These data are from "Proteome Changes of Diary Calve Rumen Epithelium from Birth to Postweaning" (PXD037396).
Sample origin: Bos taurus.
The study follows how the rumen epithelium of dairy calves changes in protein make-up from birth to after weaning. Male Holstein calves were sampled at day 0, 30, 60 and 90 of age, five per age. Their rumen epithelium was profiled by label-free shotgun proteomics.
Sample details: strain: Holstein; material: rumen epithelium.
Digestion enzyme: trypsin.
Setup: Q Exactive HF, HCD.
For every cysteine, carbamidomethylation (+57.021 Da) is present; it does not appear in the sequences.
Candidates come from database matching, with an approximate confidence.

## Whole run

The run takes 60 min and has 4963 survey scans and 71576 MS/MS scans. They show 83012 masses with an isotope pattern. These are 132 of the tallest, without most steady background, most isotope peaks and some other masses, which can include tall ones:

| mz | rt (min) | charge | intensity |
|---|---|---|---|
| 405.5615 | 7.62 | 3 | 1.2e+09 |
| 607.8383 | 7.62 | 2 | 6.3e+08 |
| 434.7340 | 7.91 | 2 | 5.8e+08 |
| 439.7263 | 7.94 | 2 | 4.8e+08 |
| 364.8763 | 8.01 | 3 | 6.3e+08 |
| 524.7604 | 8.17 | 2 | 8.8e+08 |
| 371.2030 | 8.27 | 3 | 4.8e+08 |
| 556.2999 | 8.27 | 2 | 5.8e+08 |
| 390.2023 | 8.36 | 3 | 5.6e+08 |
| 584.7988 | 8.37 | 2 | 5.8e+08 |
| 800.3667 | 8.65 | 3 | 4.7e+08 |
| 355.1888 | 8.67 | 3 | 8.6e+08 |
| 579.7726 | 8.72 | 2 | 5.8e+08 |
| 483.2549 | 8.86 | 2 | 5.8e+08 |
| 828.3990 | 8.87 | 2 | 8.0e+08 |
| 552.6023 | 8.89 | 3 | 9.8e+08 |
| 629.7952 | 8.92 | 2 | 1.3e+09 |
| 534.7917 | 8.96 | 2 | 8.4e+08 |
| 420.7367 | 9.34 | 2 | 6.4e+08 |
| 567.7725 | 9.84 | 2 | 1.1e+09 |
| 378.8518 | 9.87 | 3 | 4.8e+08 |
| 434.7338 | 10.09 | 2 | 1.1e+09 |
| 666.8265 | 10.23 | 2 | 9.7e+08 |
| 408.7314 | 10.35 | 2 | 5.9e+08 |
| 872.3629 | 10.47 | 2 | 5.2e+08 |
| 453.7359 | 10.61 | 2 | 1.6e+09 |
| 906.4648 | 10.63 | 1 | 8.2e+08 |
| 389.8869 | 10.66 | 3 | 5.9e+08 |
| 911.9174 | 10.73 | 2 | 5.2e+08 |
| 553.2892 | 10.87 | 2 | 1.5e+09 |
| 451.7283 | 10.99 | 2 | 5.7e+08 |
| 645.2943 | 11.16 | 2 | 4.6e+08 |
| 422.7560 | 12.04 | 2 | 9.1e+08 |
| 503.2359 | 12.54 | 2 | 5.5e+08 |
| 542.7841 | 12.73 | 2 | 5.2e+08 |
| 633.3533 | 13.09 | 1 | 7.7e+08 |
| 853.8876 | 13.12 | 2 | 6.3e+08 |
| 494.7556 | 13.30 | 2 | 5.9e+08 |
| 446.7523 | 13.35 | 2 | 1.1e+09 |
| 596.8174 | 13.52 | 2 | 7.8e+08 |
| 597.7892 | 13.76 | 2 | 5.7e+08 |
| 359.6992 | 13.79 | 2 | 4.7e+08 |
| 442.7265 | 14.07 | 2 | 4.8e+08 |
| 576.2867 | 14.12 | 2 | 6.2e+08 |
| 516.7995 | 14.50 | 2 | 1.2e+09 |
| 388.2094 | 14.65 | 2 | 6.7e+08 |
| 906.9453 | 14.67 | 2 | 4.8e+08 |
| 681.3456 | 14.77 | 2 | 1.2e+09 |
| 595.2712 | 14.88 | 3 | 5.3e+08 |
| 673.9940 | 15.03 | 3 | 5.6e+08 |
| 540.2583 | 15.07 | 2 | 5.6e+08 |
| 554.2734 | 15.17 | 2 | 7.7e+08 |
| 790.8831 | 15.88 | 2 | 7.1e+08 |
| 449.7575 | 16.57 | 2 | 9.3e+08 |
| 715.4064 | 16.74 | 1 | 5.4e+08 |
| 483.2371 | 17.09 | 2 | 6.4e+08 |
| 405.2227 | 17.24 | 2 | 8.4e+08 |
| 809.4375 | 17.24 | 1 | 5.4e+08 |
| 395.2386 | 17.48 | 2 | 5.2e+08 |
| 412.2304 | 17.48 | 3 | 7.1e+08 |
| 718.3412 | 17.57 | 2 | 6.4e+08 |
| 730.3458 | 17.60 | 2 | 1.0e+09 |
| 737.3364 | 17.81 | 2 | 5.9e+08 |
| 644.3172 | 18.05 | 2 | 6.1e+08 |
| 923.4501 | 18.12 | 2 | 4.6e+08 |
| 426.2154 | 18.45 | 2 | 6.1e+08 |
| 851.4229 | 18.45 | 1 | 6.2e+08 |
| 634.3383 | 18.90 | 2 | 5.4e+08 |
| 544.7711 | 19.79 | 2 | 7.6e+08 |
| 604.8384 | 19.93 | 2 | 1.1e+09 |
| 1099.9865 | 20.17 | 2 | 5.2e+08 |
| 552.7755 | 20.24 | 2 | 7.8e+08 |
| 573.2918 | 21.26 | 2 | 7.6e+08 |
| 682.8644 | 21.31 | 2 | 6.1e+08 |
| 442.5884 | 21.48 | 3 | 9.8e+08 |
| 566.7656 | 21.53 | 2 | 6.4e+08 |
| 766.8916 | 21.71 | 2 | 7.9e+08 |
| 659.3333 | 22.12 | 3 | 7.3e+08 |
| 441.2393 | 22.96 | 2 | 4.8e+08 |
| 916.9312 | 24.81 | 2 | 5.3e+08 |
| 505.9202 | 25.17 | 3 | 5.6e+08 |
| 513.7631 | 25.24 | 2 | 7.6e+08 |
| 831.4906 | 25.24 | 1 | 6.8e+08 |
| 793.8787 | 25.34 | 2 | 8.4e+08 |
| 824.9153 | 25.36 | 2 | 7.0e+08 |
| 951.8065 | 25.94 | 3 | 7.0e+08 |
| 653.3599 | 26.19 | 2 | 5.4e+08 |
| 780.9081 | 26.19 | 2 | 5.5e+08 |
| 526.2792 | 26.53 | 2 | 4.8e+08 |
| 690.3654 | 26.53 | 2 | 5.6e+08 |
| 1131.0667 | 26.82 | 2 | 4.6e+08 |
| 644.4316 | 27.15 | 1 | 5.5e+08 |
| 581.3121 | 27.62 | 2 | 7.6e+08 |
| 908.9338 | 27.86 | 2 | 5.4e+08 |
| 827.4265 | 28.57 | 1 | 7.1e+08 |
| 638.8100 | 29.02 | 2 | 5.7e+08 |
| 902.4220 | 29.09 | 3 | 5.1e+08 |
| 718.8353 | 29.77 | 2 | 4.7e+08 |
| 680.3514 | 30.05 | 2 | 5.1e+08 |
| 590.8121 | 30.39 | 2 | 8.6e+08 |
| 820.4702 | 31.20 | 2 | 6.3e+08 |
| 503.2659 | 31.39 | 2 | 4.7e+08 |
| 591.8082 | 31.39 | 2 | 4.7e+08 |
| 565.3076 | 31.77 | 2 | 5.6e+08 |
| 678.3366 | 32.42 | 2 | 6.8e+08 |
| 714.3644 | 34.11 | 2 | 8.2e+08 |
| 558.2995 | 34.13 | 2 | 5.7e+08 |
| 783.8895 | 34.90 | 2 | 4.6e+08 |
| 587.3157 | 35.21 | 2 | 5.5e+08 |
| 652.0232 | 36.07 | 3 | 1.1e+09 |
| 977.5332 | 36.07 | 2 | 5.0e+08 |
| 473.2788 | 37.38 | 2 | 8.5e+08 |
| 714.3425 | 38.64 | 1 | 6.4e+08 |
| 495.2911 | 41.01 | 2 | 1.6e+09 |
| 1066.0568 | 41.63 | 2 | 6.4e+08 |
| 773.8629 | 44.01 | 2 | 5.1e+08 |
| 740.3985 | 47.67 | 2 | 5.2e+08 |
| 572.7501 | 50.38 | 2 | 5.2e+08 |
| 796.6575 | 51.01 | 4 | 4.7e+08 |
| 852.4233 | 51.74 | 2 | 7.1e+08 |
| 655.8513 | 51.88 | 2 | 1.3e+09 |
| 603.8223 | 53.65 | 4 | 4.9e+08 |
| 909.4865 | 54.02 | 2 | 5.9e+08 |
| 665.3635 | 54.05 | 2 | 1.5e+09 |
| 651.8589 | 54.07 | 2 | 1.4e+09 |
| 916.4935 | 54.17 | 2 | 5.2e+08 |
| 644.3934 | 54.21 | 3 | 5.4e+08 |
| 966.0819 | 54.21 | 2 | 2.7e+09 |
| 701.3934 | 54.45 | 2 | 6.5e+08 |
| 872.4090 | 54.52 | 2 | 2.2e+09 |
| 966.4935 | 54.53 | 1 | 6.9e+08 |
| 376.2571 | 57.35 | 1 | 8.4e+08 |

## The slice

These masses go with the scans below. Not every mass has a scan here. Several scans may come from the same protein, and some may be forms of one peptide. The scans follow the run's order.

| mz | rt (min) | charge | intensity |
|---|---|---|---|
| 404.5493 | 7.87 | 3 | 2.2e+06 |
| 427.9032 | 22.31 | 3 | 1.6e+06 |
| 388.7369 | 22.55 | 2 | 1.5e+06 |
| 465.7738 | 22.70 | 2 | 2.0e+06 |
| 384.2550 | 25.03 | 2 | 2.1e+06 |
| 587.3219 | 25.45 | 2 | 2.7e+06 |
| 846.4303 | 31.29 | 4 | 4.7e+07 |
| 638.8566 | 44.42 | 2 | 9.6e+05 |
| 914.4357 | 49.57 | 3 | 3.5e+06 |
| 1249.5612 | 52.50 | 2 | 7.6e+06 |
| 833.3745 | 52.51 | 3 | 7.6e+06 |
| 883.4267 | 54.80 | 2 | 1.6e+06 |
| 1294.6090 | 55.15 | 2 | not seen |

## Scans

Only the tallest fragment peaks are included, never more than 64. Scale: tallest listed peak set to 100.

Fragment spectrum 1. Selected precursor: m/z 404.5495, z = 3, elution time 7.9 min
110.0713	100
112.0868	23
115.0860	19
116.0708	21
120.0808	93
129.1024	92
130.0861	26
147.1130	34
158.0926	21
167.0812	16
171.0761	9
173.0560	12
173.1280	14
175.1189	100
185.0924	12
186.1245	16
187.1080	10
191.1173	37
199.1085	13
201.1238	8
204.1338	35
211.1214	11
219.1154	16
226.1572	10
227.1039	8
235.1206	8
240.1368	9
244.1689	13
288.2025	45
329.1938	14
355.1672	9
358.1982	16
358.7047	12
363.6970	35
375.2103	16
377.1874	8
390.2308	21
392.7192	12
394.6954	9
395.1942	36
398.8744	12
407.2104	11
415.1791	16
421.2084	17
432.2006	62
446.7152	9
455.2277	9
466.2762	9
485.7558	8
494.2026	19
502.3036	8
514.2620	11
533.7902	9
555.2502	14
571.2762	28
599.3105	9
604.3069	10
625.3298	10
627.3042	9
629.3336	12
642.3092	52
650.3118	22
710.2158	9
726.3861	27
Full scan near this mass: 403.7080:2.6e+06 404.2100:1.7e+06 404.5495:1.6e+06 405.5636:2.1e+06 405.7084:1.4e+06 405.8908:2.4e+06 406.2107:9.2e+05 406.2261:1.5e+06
Peptide: KEENAHLSVGK 0.99
Identified fragments: {"imm. H": 110.0713, "y1-H2O": 129.1024, "y1-NH3": 130.0861, "y1": 147.1130, "b3-H2O^2": 185.0924, "y2-H2O": 186.1245, "y2-NH3": 187.1080, "y2": 204.1338, "b2-H2O": 240.1368, "b6^2": 355.1672, "y4": 390.2308, "p-NH3^3": 398.8744, "b8-NH3^2": 446.7152, "b8^2": 455.2277, "b5-NH3": 555.2502}

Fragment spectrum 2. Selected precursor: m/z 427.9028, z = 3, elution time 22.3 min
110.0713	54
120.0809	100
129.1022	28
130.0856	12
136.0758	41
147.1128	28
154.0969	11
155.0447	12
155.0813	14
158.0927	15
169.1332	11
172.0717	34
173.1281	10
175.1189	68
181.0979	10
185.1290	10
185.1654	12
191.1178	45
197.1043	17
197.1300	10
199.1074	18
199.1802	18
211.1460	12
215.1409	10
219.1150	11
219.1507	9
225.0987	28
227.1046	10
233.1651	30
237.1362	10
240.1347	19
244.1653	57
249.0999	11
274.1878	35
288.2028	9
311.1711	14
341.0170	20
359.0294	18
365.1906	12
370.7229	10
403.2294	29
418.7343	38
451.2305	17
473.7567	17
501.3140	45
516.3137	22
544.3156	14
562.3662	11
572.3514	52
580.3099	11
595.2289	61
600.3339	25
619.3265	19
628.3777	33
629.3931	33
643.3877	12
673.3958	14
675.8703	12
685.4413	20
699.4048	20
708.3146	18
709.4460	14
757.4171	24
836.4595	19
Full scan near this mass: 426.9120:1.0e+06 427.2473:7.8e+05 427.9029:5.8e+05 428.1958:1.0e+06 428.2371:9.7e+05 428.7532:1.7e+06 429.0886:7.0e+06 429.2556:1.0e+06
Peptide: AFVQHVLENPK 0.99
Identified fragments: {"imm. H": 110.0713, "imm. F": 120.0809, "y1-H2O": 129.1022, "y1-NH3": 130.0856, "y1": 147.1128, "a2": 191.1178, "b2": 219.1150, "y2": 244.1653, "int(VQH)": 365.1906, "y7^2": 418.7343, "y8-H2O^2": 473.7567, "y5": 600.3339, "y6": 699.4048, "y7": 836.4595}

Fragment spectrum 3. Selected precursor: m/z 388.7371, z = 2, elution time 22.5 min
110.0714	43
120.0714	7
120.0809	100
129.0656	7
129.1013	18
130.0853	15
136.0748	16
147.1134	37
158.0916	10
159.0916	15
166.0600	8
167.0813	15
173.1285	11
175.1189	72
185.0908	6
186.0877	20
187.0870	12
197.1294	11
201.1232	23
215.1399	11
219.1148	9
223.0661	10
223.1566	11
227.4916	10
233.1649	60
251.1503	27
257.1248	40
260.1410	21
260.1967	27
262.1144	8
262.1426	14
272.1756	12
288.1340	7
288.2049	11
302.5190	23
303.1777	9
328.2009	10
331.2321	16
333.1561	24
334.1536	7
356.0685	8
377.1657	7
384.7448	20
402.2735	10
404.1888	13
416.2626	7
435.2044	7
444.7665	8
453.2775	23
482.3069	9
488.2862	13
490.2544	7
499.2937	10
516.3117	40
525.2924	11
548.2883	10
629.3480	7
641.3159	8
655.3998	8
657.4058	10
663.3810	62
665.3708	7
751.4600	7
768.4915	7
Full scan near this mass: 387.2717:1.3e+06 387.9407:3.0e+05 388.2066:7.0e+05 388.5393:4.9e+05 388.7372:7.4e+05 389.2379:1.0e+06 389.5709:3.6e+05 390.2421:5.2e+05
Peptide: IFNAALK 0.99
Identified fragments: {"imm. F": 120.0809, "y1-H2O": 129.1013, "y1-NH3": 130.0853, "y1": 147.1134, "a2": 233.1649, "int(NAA)": 257.1248, "y2": 260.1967, "y3": 331.2321, "int(FNA)": 333.1561, "y4": 402.2735, "y5-NH3": 499.2937, "y5": 516.3117, "y6": 663.3810}

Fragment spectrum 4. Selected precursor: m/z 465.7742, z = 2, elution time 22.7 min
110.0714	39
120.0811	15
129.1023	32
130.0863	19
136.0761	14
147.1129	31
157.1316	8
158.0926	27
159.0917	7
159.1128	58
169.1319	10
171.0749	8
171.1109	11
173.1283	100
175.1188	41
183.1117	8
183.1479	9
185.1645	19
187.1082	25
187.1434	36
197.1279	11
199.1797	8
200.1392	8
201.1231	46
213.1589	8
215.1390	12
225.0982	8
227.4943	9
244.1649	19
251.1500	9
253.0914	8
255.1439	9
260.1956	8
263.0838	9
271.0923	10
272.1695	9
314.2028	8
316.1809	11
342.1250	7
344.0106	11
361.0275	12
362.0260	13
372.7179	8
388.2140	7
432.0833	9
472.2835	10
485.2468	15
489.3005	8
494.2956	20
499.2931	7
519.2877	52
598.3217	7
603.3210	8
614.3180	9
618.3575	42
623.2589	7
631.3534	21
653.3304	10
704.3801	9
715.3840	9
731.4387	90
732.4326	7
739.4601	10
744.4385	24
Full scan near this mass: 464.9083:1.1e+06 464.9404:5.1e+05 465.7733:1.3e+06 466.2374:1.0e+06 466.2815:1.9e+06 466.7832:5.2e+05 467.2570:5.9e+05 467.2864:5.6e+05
Peptide: SVIHSFIK 0.98
Identified fragments: {"imm. H": 110.0714, "imm. F": 120.0811, "y1-H2O": 129.1023, "y1-NH3": 130.0863, "y1": 147.1129, "a2": 159.1128, "b2": 187.1082, "y2": 260.1956, "y5^2": 316.1809, "y6^2": 372.7179, "int(IHSF)": 485.2468, "y4": 494.2956, "y5": 631.3534, "y6": 744.4385}

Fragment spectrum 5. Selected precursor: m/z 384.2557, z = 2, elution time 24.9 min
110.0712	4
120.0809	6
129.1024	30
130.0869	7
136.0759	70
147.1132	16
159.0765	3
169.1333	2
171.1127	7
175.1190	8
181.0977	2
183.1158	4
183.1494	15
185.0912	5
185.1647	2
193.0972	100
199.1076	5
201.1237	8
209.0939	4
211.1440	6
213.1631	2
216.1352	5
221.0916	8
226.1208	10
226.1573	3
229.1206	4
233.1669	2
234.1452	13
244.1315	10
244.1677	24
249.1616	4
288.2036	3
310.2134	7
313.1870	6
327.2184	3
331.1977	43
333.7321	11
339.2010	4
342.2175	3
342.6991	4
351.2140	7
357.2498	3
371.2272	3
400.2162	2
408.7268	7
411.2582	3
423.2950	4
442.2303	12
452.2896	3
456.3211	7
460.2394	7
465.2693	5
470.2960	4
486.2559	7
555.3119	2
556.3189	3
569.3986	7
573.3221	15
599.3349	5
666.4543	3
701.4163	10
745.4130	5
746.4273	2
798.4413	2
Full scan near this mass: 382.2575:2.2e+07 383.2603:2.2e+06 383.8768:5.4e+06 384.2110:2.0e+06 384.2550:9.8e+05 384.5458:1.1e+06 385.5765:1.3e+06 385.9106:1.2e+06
Peptide: TPIVLPK 0.99
Identified fragments: {"y1-H2O": 129.1024, "y1-NH3": 130.0869, "y1": 147.1132, "a2": 171.1127, "b2-H2O": 181.0977, "b2": 199.1076, "y2-H2O": 226.1573, "y2": 244.1677, "y6^2": 333.7321, "y3": 357.2498, "b4": 411.2582, "y4": 456.3211, "y5": 569.3986, "y6": 666.4543}

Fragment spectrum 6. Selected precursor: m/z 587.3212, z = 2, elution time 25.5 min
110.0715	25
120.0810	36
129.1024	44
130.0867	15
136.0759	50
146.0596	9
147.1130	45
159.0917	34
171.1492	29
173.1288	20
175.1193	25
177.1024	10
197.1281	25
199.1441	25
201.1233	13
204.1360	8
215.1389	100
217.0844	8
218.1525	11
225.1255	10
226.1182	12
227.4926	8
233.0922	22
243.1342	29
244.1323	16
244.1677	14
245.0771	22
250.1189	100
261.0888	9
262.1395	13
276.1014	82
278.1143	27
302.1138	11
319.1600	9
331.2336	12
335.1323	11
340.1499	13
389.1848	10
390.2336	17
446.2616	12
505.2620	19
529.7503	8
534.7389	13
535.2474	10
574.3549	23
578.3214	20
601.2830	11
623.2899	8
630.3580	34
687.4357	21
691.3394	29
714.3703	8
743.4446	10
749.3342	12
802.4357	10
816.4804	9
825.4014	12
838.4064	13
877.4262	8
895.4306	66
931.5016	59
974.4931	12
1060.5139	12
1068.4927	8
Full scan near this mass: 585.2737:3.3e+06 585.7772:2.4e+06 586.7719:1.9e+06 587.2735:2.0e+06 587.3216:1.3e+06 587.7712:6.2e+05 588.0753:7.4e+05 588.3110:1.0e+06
Peptide: EIDEIKDLAK 0.99
Identified fragments: {"y1-H2O": 129.1024, "y1-NH3": 130.0867, "y1": 147.1130, "y2-NH3": 201.1233, "a2": 215.1389, "y2": 218.1525, "b2-H2O": 225.1255, "b2": 243.1342, "y3": 331.2336, "b3-H2O": 340.1499, "y4": 446.2616, "b9-H2O^2": 505.2620, "y5": 574.3549, "p-H2O^2": 578.3214, "y6": 687.4357, "y7": 816.4804, "b7-H2O": 825.4014, "y8": 931.5016}
Probably co-isolated: NYGFWDKDK, 2+, precursor 586.77. Ions: y2 262.1395, b2 278.1143, b3 335.1323, y3 390.2336, y5 691.3394, y6 838.4064, y7 895.4306

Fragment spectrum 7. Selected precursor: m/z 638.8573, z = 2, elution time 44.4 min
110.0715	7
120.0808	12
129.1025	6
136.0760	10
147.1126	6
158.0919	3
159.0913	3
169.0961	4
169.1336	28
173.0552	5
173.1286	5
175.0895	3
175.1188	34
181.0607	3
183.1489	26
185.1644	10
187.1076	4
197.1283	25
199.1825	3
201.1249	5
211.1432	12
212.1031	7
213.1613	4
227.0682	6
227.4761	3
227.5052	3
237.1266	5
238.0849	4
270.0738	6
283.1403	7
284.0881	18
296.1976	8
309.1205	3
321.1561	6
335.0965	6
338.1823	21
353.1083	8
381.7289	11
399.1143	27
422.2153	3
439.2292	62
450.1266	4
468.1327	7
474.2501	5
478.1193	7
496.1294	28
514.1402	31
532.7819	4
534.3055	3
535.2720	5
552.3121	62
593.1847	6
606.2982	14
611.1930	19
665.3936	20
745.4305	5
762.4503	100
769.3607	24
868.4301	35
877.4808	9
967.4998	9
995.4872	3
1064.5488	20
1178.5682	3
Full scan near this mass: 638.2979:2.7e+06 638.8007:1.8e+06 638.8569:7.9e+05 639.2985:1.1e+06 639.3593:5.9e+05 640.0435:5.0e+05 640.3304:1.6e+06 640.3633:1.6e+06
Peptide: LVPVVYASWSR 0.99
Identified fragments: {"imm. Y": 136.0760, "y1-NH3": 158.0919, "imm. W": 159.0913, "y1": 175.1188, "a2": 185.1644, "b2": 213.1613, "int(VPV)": 296.1976, "y9^2": 532.7819, "y5": 606.2982, "y6": 769.3607, "y7": 868.4301, "y8": 967.4998, "y9": 1064.5488}

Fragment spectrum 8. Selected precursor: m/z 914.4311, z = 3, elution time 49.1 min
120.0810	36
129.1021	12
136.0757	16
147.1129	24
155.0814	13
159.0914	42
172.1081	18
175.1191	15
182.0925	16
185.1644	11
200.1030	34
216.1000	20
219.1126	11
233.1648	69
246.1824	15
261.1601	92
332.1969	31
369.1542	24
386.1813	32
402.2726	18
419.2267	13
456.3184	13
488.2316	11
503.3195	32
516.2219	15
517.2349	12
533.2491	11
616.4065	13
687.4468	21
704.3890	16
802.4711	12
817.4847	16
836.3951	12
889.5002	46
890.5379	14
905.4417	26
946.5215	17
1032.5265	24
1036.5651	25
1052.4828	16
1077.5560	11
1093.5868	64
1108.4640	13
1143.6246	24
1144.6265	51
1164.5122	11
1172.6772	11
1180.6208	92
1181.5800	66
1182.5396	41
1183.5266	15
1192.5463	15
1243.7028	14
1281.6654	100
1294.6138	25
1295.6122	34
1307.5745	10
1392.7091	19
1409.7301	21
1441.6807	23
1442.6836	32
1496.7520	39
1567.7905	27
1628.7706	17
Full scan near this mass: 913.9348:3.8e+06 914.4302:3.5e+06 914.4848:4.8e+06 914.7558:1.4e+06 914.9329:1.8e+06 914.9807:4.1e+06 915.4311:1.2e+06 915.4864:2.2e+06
Peptide: SRELDECFAQANDQMEITDSLIR 0.90
Identified fragments: {"imm. F": 120.0810, "y1": 175.1191, "y6": 704.3890, "y7": 817.4847, "y8": 946.5215, "y9": 1077.5560, "b9": 1108.4640, "b11": 1307.5745}
Probably co-isolated: QAWFIENEEQEYIK, 2+, precursor 913.93. Ions: y1 147.1129, b2 200.1030, b3 386.1813, b4 533.2491, y10 1294.6138, y11 1441.6807

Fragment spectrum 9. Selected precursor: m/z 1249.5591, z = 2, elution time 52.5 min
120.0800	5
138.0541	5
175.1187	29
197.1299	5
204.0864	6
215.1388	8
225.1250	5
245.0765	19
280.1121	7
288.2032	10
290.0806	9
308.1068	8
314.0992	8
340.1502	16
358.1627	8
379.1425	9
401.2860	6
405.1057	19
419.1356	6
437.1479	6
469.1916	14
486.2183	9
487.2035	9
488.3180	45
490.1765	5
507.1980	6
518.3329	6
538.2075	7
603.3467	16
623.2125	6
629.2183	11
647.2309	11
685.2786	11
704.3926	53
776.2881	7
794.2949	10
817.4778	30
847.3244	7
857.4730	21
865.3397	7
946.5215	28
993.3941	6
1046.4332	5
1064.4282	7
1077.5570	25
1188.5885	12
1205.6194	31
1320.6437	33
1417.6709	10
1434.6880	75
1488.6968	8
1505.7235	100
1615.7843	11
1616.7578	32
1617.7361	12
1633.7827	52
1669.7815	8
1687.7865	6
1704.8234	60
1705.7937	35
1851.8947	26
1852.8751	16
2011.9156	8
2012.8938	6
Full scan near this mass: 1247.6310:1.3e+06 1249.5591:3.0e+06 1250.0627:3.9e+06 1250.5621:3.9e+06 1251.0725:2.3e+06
Compared with scan 8, this peptide measures about 243.17 Da lighter. The peaks in common include scan 8's y1, y6, y7, y8 and y9. Moved by the same mass: scan 8's b11 to 1064.4282 (b9 here).
Peptide: ELDECFAQANDQMEITDSLIR 0.99
Identified fragments: {"imm. F": 120.0800, "y1": 175.1187, "a2": 215.1388, "b2-H2O": 225.1250, "int(DE)": 245.0765, "int(CF-CO)": 280.1121, "y2": 288.2032, "int(EC)": 290.0806, "int(CF)": 308.1068, "b3-H2O": 340.1502, "b3": 358.1627, "int(CFA)": 379.1425, "y3": 401.2860, "int(DEC)": 405.1057, "int(ECF-H2O)": 419.1356, "int(ECF)": 437.1479, "b4-H2O": 469.1916, "b4": 487.2035, "y4": 488.3180, "int(CFAQ)": 507.1980, "y5": 603.3467, "b5-H2O": 629.2183, "b5": 647.2309, "y6": 704.3926, "b6-H2O": 776.2881, "b6": 794.2949, "y7": 817.4778, "b7-H2O": 847.3244, "b7": 865.3397, "y8": 946.5215, "b8": 993.3941, "b9-H2O": 1046.4332, "b9": 1064.4282, "y9": 1077.5570, "y10-NH3": 1188.5885, "y10": 1205.6194, "y11": 1320.6437, "y12-NH3": 1417.6709, "y12": 1434.6880, "y13-NH3": 1488.6968, "y13": 1505.7235, "y14-H2O": 1615.7843, "y14-NH3": 1616.7578, "y14": 1633.7827, "y15-NH3": 1687.7865, "y15": 1704.8234, "y16": 1851.8947, "y17": 2011.9156}

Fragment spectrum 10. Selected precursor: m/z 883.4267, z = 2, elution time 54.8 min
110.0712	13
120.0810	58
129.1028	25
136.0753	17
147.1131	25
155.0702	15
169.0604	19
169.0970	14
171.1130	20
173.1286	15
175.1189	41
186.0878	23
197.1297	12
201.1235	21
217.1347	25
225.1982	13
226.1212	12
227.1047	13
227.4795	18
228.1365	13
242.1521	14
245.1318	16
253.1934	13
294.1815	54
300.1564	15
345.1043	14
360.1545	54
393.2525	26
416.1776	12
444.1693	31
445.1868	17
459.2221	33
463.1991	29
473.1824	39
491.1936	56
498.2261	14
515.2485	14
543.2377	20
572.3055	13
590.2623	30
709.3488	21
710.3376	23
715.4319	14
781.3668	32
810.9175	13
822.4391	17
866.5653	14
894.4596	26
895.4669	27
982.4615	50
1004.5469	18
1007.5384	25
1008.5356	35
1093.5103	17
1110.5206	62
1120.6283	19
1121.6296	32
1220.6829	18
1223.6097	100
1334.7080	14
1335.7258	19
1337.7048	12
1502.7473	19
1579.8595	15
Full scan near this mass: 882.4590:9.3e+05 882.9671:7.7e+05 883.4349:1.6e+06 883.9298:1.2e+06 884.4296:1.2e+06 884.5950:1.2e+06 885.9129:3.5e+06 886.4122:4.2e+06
Peptide: VDDNVLQCLEEYLR 0.99
Identified fragments: {"imm. Y": 136.0753, "y1": 175.1189, "int(DDN)": 345.1043, "a4": 416.1776, "b4": 444.1693, "b5": 543.2377, "y5": 709.3488, "y11-NH3^2": 710.3376, "y6": 822.4391, "y7": 982.4615, "y8-NH3": 1093.5103, "y8": 1110.5206, "y9": 1223.6097}
Probably co-isolated: GQPFDVLLIATEEGFK, 2+, precursor 882.47. Ions: y1 147.1131, b2 186.0878, y2 294.1815, y7 781.3668, y8 894.4596, y9 1007.5384, y12 1334.7080

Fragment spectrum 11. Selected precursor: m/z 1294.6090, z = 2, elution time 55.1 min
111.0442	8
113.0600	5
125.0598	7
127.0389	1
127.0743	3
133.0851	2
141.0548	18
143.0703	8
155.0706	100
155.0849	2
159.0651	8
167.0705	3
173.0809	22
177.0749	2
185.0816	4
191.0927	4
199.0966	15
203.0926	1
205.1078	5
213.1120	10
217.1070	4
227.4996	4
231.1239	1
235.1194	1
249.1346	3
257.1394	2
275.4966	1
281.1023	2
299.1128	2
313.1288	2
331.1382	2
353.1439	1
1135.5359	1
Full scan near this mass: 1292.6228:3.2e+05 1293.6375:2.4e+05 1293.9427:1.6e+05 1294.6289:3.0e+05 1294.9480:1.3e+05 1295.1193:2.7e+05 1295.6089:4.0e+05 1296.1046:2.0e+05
Peptide: not identified

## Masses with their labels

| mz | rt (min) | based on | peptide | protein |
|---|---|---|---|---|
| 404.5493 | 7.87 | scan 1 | KEENAHLSVGK | IFI16 |
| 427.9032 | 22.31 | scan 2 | AFVQHVLENPK | GCNT3 |
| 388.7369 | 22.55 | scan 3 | IFNAALK | IFI16 |
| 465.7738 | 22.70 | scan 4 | SVIHSFIK | IFI16 |
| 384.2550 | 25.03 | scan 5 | TPIVLPK | IFI16 |
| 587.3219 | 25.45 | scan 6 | EIDEIKDLAK | IFI16 |
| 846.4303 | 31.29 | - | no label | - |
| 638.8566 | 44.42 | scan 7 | LVPVVYASWSR | GCNT3 |
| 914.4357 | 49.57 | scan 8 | SRELDECFAQANDQMEITDSLIR | DSP |
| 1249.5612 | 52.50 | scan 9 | ELDECFAQANDQMEITDSLIR | DSP |
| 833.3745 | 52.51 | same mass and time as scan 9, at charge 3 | ELDECFAQANDQMEITDSLIR | DSP |
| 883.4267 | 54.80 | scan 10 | VDDNVLQCLEEYLR | GCNT3 |
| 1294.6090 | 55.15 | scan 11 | no label | - |

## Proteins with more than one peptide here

- Scans 1, 3, 4, 5 and 6: 5 peptides of Uncharacterized protein (IFI16, A0A3Q1MUY5). These scans cover residues 71-80, 173-179, 188-198, 311-317 and 448-455 of its 467 residues.
- Scans 2, 7 and 10: 3 peptides of Beta-1,3-galactosyl-O-glycosyl-glycoprotein beta-1,6-N-acetylglucosaminyltransferase 3 (GCNT3, Q7YQE1). These scans cover residues 195-205, 306-316 and 418-431 of its 440 residues.
- Scans 8 and 9: 2 peptides of Desmoplakin (DSP, E1BKT9). These scans cover residues 114-136 of its 2889 residues.